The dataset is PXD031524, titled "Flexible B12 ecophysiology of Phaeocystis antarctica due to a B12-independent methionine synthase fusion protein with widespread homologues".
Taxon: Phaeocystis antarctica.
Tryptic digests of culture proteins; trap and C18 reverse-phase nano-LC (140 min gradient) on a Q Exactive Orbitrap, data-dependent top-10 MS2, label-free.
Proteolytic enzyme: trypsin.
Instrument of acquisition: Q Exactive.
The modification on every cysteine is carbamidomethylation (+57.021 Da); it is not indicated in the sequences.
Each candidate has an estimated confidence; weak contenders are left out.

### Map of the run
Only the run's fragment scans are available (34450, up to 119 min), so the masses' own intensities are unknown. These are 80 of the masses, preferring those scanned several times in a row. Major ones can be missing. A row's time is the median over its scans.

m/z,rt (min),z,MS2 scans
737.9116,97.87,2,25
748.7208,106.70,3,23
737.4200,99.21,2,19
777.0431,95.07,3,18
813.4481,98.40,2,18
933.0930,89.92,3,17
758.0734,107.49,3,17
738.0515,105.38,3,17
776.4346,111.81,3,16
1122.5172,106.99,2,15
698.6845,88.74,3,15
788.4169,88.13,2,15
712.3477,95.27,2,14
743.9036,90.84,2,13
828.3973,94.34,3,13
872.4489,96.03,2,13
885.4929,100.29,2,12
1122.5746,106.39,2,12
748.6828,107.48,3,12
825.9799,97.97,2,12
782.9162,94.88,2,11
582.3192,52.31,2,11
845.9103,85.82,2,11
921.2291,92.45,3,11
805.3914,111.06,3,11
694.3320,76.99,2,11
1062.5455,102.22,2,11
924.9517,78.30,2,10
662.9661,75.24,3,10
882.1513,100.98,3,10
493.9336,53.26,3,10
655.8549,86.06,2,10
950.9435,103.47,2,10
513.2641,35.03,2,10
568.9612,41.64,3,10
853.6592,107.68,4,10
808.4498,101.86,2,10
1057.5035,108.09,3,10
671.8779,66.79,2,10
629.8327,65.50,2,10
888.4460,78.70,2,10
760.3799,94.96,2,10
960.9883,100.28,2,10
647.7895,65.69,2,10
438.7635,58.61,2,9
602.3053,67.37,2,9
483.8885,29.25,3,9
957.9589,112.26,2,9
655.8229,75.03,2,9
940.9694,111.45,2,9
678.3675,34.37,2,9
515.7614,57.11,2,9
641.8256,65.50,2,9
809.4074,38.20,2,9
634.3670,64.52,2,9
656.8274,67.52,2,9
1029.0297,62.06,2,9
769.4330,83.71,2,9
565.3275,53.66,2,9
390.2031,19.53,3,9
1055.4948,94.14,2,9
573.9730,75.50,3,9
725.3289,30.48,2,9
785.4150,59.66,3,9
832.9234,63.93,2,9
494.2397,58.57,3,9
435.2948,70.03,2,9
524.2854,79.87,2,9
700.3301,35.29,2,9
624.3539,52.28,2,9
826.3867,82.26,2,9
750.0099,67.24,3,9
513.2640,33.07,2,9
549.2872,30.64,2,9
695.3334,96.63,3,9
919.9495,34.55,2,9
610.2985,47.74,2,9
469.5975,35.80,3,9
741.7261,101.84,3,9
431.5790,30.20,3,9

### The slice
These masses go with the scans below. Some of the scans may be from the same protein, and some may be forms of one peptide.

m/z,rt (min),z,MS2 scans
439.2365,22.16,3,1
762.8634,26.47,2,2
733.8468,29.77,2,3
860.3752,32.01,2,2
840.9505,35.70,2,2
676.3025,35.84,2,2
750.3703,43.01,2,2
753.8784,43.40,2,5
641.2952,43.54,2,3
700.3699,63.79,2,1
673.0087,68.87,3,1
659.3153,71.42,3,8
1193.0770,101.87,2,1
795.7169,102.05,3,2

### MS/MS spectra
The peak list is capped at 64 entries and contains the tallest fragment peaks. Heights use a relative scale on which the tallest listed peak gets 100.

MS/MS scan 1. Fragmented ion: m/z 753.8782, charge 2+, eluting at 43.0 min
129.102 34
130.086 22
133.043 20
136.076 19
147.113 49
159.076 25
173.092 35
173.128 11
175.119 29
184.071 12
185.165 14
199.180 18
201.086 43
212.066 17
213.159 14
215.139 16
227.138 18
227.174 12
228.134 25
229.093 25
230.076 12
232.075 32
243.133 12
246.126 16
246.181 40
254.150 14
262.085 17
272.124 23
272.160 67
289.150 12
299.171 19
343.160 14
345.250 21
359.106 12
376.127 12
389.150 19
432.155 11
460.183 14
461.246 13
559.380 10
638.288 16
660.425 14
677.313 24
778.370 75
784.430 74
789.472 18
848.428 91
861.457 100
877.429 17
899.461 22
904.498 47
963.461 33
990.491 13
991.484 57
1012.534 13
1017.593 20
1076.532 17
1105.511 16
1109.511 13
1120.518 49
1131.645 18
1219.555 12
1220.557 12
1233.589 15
ID: NNM[Oxidation]NLDETTLVVK [secure]
From: Large ribosomal subunit protein uL22c (rpl22, G9FI68)
Marked peaks:
- y1-H2O, 129.102
- y1-NH3, 130.086
- y1, 147.113
- b2-NH3, 212.066
- b2, 229.093
- y2, 246.181
- y3, 345.250
- b3-NH3, 359.106
- b3, 376.127
- y5, 559.380
- y6, 660.425
- y7, 789.472
- y8, 904.498

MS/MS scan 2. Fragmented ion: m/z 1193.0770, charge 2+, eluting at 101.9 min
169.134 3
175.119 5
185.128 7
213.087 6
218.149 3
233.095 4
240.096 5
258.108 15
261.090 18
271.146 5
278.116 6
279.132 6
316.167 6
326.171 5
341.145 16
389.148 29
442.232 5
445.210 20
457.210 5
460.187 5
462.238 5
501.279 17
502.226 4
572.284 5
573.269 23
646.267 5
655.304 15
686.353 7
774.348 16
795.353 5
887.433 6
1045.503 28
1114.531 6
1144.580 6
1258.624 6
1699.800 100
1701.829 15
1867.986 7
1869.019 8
ID: ALMEQIPDQTNVGTISDFMFK [secure]
From: Vesicle-fusing ATPase (PANT1444_LOCUS16954, A0A7S0F3T3)
Marked peaks:
- b2, 185.128
- int. PD, 213.087
- int. ME-CO, 233.095
- int. EQ-H2O, 240.096
- int. EQ, 258.108
- int. ME, 261.090
- b3, 316.167
- int. IPD, 326.171
- int. PDQ, 341.145
- int. MEQ, 389.148
- b4, 445.210
- y4, 572.284
- b5, 573.269
- int. PDQTNV, 655.304
- b6, 686.353
- y6, 774.348
- y7, 887.433
- y9, 1045.503
- y10, 1144.580
- y11, 1258.624
- y15, 1699.800

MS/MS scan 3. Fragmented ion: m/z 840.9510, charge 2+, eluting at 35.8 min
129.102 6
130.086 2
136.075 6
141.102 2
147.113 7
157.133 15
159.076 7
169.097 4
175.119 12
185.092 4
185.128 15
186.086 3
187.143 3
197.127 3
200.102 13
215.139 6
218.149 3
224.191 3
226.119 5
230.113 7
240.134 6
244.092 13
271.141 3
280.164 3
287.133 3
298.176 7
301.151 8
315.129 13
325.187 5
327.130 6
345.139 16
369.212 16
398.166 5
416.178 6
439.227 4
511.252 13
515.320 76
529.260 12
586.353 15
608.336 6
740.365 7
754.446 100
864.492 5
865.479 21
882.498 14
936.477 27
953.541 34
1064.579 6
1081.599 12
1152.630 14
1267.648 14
ID: ALTGADAQAQPAAPSLAK [secure]
From: Uncharacterized protein (PANT1444_LOCUS16520, A0A7S0F2W7)
Marked peaks:
- y1-H2O, 129.102
- y1-NH3, 130.086
- int. PA-CO, 141.102
- y1, 147.113
- a2, 157.133
- int. TG, 159.076
- int. PA, 169.097
- int. PS, 185.092
- b2, 185.128
- int. LT-CO, 187.143
- int. LT-H2O, 197.127
- int. AQ, 200.102
- int. LT, 215.139
- y2, 218.149
- int. QP, 226.119
- int. TGA, 230.113
- int. PAA, 240.134
- int. GAD, 244.092
- int. AQA, 271.141
- int. PSL-H2O, 280.164
- int. PSL, 298.176
- int. DAQ, 315.129
- b4-H2O, 325.187
- int. TGAD, 345.139
- int. APSL, 369.212
- b6-H2O, 511.252
- y5, 515.320
- b6, 529.260
- y6, 586.353
- y16-NH3^2, 740.365
- y8, 754.446
- y9-H2O, 864.492
- y9-NH3, 865.479
- y9, 882.498
- y10, 953.541
- y11-NH3, 1064.579
- y11, 1081.599
- y12, 1152.630
- y13, 1267.648

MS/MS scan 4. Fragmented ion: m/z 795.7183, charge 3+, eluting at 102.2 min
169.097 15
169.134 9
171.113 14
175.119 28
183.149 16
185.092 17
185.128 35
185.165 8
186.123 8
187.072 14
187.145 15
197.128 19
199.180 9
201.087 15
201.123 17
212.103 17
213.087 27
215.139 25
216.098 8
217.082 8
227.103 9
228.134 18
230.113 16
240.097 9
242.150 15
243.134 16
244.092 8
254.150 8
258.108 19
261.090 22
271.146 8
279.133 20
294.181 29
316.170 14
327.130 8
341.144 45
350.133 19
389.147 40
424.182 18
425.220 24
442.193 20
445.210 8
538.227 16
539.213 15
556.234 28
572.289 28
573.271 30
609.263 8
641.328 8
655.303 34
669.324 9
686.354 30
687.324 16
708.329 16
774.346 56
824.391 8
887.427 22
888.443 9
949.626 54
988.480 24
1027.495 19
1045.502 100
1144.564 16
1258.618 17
Same neutral mass as scan 2, in a different charge state and at about the same time. The peaks in common include scan 2's b5, b6, y4, y6, y7, y9, y10 and y11.
ID: ALMEQIPDQTNVGTISDFMFK [secure]
From: Vesicle-fusing ATPase (PANT1444_LOCUS16954, A0A7S0F3T3)
Marked peaks:
- b2, 185.128
- y2, 294.181
- b3, 316.170
- int. PDQ, 341.144
- int. SDF, 350.133
- int. MEQ, 389.147
- y3, 425.220
- int. PDQT, 442.193
- b4, 445.210
- int. PDQTN, 556.234
- y4, 572.289
- b5, 573.271
- int. PDQTNV, 655.303
- b6-NH3, 669.324
- b6, 686.354
- y5, 687.324
- y6, 774.346
- y7, 887.427
- y8, 988.480
- y9-H2O, 1027.495
- y9, 1045.502
- y10, 1144.564
- y11, 1258.618

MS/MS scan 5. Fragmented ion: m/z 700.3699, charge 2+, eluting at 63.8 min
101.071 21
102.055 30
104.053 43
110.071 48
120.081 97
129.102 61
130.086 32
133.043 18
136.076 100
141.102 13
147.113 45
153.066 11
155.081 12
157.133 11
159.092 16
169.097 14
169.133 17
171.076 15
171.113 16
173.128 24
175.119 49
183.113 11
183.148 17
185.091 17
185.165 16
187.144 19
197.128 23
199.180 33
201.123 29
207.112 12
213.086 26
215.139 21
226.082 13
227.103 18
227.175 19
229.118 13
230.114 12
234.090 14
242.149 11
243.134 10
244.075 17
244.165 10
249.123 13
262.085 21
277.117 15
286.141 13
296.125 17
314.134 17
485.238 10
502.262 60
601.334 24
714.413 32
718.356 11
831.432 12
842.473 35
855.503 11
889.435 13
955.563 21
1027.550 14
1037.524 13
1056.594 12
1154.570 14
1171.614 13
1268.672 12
ID: MPDTLQLVPTER [secure]
From: RNA helicase (PANT1444_LOCUS2883, A0A7S0E2E3)
Marked peaks:
- imm Q, 101.071
- imm E, 102.055
- imm M, 104.053
- y1, 175.119
- int. PDT-H2O, 296.125
- int. PDT, 314.134
- y4-NH3, 485.238
- y4, 502.262
- y5, 601.334
- y6, 714.413
- y7, 842.473
- y8, 955.563
- y9, 1056.594
- y10, 1171.614
- y11, 1268.672

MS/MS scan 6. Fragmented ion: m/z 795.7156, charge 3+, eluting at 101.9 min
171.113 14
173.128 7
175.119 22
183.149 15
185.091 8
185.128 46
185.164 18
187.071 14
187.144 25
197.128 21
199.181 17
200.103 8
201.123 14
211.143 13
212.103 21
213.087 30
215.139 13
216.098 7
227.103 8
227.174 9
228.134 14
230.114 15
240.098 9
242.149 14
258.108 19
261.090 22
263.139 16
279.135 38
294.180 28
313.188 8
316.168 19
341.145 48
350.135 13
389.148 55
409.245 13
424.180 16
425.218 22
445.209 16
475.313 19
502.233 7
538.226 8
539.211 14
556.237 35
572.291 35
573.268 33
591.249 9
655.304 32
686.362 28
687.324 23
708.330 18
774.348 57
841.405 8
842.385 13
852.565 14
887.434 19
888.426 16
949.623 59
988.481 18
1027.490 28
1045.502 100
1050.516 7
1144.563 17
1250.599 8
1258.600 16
The same precursor as scan 4 and at about the same time. Recurring here: scan 4's y4, y5, y6, y7, y8, y9, y10 and y11.
ID: ALMEQIPDQTNVGTISDFMFK [probable]
From: Vesicle-fusing ATPase (PANT1444_LOCUS16954, A0A7S0F3T3)
Marked peaks:
- int. IS-CO, 173.128
- int. IP-CO, 183.149
- int. PD-CO, 185.091
- b2, 185.128
- int. TI-CO, 187.144
- int. TI-H2O, 197.128
- int. IS, 201.123
- int. IP, 211.143
- int. QT-H2O, 212.103
- int. PD, 213.087
- int. TI, 215.139
- int. TN, 216.098
- int. QT, 230.114
- int. EQ-H2O, 240.098
- int. QI, 242.149
- int. EQ, 258.108
- int. ME, 261.090
- y2, 294.180
- b3, 316.168
- int. PDQ, 341.145
- int. SDF, 350.135
- int. MEQ, 389.148
- y3, 425.218
- b4, 445.209
- int. LMEQ, 502.233
- b5-NH3, 556.237
- y4, 572.291
- b5, 573.268
- int. PDQTNV, 655.304
- b6, 686.362
- y5, 687.324
- y6, 774.348
- y15-H2O^2, 841.405
- y7, 887.434
- y8, 988.481
- y9-H2O, 1027.490
- y9, 1045.502
- y10, 1144.563
- y11, 1258.600

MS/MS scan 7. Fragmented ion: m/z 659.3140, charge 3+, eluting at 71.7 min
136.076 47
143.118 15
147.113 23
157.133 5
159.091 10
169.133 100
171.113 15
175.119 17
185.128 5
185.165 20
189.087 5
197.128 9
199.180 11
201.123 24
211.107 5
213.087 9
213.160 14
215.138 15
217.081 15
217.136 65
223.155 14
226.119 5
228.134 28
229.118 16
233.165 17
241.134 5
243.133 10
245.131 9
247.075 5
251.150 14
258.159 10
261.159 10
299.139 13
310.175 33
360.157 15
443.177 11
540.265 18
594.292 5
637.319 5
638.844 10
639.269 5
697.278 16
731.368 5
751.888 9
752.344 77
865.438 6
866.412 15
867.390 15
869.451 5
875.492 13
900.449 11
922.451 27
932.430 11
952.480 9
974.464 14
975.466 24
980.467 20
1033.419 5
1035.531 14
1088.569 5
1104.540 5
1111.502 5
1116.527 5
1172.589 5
ID: LMDIDSEHLGIPDTEYK [secure]
From: DNA sliding clamp PCNA (PANT1444_LOCUS20994, A0A7S0NGB5)
Marked peaks:
- imm Y, 136.076
- y1, 147.113
- y3-H2O^2, 211.107
- a2, 217.136
- b2, 245.131
- y2, 310.175
- b3, 360.157
- int. PDTE, 443.177
- y4, 540.265
- y6, 752.344
- y7, 865.438
- y15^2, 866.412
- y8, 922.451
- y9, 1035.531
- b10, 1111.502
- y10, 1172.589

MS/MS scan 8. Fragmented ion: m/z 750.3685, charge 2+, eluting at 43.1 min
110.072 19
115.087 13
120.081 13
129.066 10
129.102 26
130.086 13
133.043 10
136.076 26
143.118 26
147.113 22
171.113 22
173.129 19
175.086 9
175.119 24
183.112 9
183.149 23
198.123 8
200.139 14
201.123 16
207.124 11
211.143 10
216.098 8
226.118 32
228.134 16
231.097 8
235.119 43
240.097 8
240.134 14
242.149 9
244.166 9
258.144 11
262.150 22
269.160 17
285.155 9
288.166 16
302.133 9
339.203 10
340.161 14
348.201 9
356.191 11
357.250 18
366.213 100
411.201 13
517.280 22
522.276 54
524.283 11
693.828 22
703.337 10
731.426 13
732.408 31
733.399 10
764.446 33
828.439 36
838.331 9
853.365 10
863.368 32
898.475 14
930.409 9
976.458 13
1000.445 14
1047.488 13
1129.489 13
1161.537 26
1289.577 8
ID: LPQNAICADCPIK [secure]
From: Arf-GAP domain-containing protein (PANT1444_LOCUS21368, A0A7S0I5R3)
Marked peaks:
- y1-H2O, 129.102
- y1-NH3, 130.086
- imm C(cam), 133.043
- y1, 147.113
- a2, 183.149
- b2, 211.143
- b3, 339.203
- int. PQN, 340.161
- y3, 357.250
- int. PQNA, 411.201
- y4, 517.280
- b5, 524.283
- y12^2, 693.828
- y6, 703.337
- y7, 863.368
- y8, 976.458
- y9, 1047.488
- y10, 1161.537

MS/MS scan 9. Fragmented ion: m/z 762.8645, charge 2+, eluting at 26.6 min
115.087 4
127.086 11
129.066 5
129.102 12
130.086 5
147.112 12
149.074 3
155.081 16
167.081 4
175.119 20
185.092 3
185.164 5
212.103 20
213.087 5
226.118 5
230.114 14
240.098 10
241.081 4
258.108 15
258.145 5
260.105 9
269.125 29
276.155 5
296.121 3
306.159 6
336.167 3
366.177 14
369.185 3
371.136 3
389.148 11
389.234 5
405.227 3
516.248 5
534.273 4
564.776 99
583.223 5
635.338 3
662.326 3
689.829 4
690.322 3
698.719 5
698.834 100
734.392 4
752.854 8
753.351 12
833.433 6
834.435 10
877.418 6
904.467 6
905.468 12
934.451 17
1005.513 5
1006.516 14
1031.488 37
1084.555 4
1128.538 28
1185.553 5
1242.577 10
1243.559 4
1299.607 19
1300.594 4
ID: GAPGGGPPGSQQEVMR [secure]
From: protein-serine/threonine phosphatase (PANT1444_LOCUS3104, A0A7S0E2U5)
Marked peaks:
- int. PG-CO, 127.086
- b2, 129.066
- int. PG, 155.081
- y1, 175.119
- int. PGG, 212.103
- b3, 226.118
- int. QE-CO, 230.114
- int. QE-H2O, 240.098
- int. QE, 258.108
- int. PGGG, 269.125
- y2, 306.159
- int. PGGGP, 366.177
- y3, 405.227
- y9^2, 516.248
- y4, 534.273
- y10^2, 564.776
- y5, 662.326
- y14-H2O^2, 689.829
- y14-NH3^2, 690.322
- y14^2, 698.834
- y7, 877.418
- y9, 1031.488
- y10, 1128.538
- y11, 1185.553
- y12, 1242.577
- y13, 1299.607

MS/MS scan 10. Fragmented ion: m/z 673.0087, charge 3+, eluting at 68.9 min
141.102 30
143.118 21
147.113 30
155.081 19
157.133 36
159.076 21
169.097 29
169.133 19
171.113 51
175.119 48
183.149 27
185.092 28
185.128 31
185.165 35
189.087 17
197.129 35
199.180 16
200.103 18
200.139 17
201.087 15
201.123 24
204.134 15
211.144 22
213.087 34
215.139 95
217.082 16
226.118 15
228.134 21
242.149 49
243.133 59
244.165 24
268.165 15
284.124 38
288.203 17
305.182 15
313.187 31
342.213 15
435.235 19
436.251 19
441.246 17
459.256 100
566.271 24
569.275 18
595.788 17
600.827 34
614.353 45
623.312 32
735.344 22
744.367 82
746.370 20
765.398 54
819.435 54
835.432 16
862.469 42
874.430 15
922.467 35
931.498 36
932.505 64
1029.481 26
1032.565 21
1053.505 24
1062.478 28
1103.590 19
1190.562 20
ID: LETSVPSLHMSFTGAPGTGK [secure]
From: Vesicle-fusing ATPase (PANT1444_LOCUS16954, A0A7S0F3T3)
Marked peaks:
- y1, 147.113
- y2, 204.134
- a2, 215.139
- int. GAP, 226.118
- b2, 243.133
- y3, 305.182
- int. PSLH, 435.235
- y5-H2O, 441.246
- y5, 459.256
- y12^2, 595.788
- b14^2, 744.367
- y9, 835.432
- y10, 922.467
- y11, 1053.505
- y12, 1190.562

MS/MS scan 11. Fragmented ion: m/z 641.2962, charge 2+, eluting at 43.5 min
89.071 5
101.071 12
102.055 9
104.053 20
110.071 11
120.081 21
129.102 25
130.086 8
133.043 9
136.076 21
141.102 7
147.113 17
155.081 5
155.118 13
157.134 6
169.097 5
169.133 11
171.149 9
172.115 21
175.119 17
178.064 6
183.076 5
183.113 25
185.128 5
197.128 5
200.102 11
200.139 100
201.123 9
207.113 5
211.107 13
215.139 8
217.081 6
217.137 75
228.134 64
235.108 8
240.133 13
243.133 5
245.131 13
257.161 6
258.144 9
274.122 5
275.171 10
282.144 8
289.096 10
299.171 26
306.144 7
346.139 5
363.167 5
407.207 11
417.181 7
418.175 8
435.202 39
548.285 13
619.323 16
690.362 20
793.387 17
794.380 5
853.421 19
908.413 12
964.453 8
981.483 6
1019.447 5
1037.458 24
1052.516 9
ID: MIEDGTLDTMR [secure]
From: Xylose isomerase (PANT1444_LOCUS14237, A0A7S0HR57)
Marked peaks:
- imm E, 102.055
- imm M, 104.053
- y1, 175.119
- a2, 217.137
- b2, 245.131
- y3, 407.207
- y7, 793.387
- y8, 908.413
- y9-H2O, 1019.447
- y9, 1037.458
Probable co-eluting peptide: NLAQYAAICQK (2+), giving y1 147.113, b2 228.134, y2 275.171, b3 299.171, y3 435.202, y4 548.285, y5 619.323, y6 690.362, y7 853.421, y8 981.483, y9 1052.516

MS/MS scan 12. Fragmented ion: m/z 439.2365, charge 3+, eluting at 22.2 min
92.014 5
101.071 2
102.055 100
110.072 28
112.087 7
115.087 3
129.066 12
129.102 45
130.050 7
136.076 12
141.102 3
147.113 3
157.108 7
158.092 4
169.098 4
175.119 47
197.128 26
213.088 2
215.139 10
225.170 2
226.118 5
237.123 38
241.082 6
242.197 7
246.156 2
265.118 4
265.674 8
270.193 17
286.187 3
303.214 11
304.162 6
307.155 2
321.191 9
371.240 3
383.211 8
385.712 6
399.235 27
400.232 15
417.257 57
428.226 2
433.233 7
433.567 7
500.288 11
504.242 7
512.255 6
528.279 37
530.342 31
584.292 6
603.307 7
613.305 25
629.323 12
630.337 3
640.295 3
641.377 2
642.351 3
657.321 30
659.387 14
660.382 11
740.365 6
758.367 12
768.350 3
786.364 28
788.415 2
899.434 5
ID: RIEEEEINKR [secure]
From: Vesicle-fusing ATPase (PANT1444_LOCUS16954, A0A7S0F3T3)
Marked peaks:
- imm E, 102.055
- imm R-NH3, 112.087
- y1-H2O, 157.108
- y1-NH3, 158.092
- y1, 175.119
- a2, 242.197
- y4^2, 265.674
- b2, 270.193
- y2-NH3, 286.187
- y2, 303.214
- y5-H2O^2, 321.191
- a3, 371.240
- y6-H2O^2, 385.712
- b3, 399.235
- y3-NH3, 400.232
- y3, 417.257
- parent-H2O^3, 433.233
- parent-NH3^3, 433.567
- b4, 528.279
- y4, 530.342
- a5, 629.323
- b5-NH3, 640.295
- y5-H2O, 641.377
- b5, 657.321
- y5, 659.387
- a6, 758.367
- b6-H2O, 768.350
- b6, 786.364

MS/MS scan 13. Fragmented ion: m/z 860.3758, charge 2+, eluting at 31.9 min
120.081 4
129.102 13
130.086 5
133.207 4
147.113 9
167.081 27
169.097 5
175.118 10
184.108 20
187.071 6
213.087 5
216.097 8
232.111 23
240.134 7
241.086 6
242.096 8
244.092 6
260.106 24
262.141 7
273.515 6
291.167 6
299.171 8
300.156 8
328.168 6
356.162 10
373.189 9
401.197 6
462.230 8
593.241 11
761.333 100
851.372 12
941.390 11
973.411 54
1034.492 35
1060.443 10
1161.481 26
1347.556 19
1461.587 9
ID: QMLGETSPDPASDEDK [secure]
From: DUF305 domain-containing protein (PANT1444_LOCUS6710, A0A7S0EDW2)
Marked peaks:
- y1-H2O, 129.102
- y1-NH3, 130.086
- y1, 147.113
- int. PA, 169.097
- int. GE, 187.071
- int. PD, 213.087
- a2, 232.111
- b2-H2O, 242.096
- b2, 260.106
- y2, 262.141
- int. LGE, 300.156
- b3-NH3, 356.162
- b3, 373.189
- y5, 593.241
- y7, 761.333
- parent-H2O^2, 851.372
- y9, 973.411
- y10, 1060.443
- y11, 1161.481
- y13, 1347.556

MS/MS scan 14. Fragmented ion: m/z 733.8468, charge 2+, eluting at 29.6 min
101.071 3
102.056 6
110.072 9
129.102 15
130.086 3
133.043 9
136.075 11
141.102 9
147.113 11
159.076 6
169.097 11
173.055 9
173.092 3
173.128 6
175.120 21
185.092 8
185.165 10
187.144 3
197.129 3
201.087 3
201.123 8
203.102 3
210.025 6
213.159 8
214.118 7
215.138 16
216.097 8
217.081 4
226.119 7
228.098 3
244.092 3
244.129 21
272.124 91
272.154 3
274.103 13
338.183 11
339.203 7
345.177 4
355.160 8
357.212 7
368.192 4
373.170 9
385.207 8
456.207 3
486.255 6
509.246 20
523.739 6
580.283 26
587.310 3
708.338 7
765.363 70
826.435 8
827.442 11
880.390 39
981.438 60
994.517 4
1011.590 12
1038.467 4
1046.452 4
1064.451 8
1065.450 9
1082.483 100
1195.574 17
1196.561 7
ID: GDVITTDGQAGNYR [secure]
From: Vesicle-fusing ATPase (PANT1444_LOCUS16954, A0A7S0F3T3)
Marked peaks:
- imm Q, 101.071
- imm Y, 136.075
- b2, 173.055
- y1, 175.120
- int. TT-H2O, 185.092
- int. VI-CO, 185.165
- int. IT-CO, 187.144
- int. IT-H2O, 197.129
- int. TT, 203.102
- int. VI, 213.159
- int. IT, 215.138
- int. TD, 217.081
- a3, 244.129
- b3, 272.124
- int. TDG, 274.103
- y2, 338.183
- a4, 357.212
- b4, 385.207
- b5, 486.255
- y4, 509.246
- y5, 580.283
- y6, 708.338
- y7, 765.363
- y8, 880.390
- y9, 981.438
- y10-NH3, 1065.450
- y10, 1082.483
- y11, 1195.574

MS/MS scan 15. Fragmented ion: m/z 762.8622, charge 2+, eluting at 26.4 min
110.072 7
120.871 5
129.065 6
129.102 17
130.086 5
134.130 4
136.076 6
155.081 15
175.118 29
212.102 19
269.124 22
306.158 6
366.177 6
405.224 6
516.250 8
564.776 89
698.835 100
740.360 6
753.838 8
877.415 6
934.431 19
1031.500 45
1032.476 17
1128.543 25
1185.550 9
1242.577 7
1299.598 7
Same precursor as scan 9 and at about the same time. The peaks in common include scan 9's y9, y9^2, y10, y10^2, y11, y12, y13 and y14^2.
ID: GAPGGGPPGSQQEVMR [secure]
From: protein-serine/threonine phosphatase (PANT1444_LOCUS3104, A0A7S0E2U5)
Marked peaks:
- b2, 129.065
- int. PG, 155.081
- y1, 175.118
- int. PGG, 212.102
- int. PGGG, 269.124
- y2, 306.158
- int. PGGGP, 366.177
- y3, 405.224
- y9^2, 516.250
- y10^2, 564.776
- y14^2, 698.835
- y7, 877.415
- y8, 934.431
- y9, 1031.500
- y10, 1128.543
- y11, 1185.550
- y12, 1242.577
- y13, 1299.598

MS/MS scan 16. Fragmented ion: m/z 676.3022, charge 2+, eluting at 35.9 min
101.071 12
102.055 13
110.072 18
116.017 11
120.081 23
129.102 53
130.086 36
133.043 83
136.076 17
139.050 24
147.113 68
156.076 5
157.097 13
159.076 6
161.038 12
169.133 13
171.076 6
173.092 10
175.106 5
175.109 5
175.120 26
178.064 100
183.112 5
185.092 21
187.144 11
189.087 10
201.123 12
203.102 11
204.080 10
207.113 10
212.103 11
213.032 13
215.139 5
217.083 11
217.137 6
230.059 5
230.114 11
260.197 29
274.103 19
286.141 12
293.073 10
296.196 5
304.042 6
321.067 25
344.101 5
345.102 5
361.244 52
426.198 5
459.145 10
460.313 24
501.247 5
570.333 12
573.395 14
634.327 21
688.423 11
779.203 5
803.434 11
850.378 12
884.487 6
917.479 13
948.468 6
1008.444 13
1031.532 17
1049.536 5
ID: CCNNDDIVTLK [secure]
From: DNA sliding clamp PCNA (PANT1444_LOCUS20994, A0A7S0NGB5)
Marked peaks:
- y1-H2O, 129.102
- y1-NH3, 130.086
- a1, 133.043
- y1, 147.113
- y2, 260.197
- a2, 293.073
- b2, 321.067
- int. NDD, 345.102
- y3, 361.244
- int. NNDD, 459.145
- y4, 460.313
- y5, 573.395
- y6, 688.423
- b6, 779.203
- y8, 917.479
- y9, 1031.532

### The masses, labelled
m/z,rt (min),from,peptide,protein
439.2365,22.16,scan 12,RIEEEEINKR,Vesicle-fusing ATPase (A0A7S0F3T3)
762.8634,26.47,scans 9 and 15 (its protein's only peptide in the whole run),GAPGGGPPGSQQEVMR,protein-serine/threonine phosphatase (A0A7S0E2U5) (rests on one peptide)
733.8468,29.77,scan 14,GDVITTDGQAGNYR,Vesicle-fusing ATPase (A0A7S0F3T3)
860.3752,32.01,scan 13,QMLGETSPDPASDEDK,DUF305 domain-containing protein (A0A7S0EDW2)
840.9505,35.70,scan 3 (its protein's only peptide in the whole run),ALTGADAQAQPAAPSLAK,Uncharacterized protein (A0A7S0F2W7) (rests on one peptide)
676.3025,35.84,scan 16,CCNNDDIVTLK,DNA sliding clamp PCNA (A0A7S0NGB5)
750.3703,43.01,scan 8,LPQNAICADCPIK,Arf-GAP domain-containing protein (A0A7S0I5R3)
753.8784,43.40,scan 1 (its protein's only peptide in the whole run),NNM[Oxidation]NLDETTLVVK,rpl22 (rests on one peptide)
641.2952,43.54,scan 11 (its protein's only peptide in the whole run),MIEDGTLDTMR,Xylose isomerase (A0A7S0HR57) (rests on one peptide)
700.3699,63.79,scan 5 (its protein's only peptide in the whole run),MPDTLQLVPTER,RNA helicase (A0A7S0E2E3) (rests on one peptide)
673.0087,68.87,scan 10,LETSVPSLHMSFTGAPGTGK,Vesicle-fusing ATPase (A0A7S0F3T3)
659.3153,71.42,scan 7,LMDIDSEHLGIPDTEYK,DNA sliding clamp PCNA (A0A7S0NGB5)
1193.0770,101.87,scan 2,ALMEQIPDQTNVGTISDFMFK,Vesicle-fusing ATPase (A0A7S0F3T3)
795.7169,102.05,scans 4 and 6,ALMEQIPDQTNVGTISDFMFK,Vesicle-fusing ATPase (A0A7S0F3T3)

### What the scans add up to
- Scans 2, 4, 6, 10, 12 and 14: 4 peptides of Vesicle-fusing ATPase (PANT1444_LOCUS16954, A0A7S0F3T3). These scans cover residues 62-75, 89-98, 114-134 and 176-195 of its 209 residues.
- Scans 7 and 16: 2 peptides of DNA sliding clamp PCNA (PANT1444_LOCUS20994, A0A7S0NGB5). These scans cover residues 81-91 and 118-134 of its 260 residues.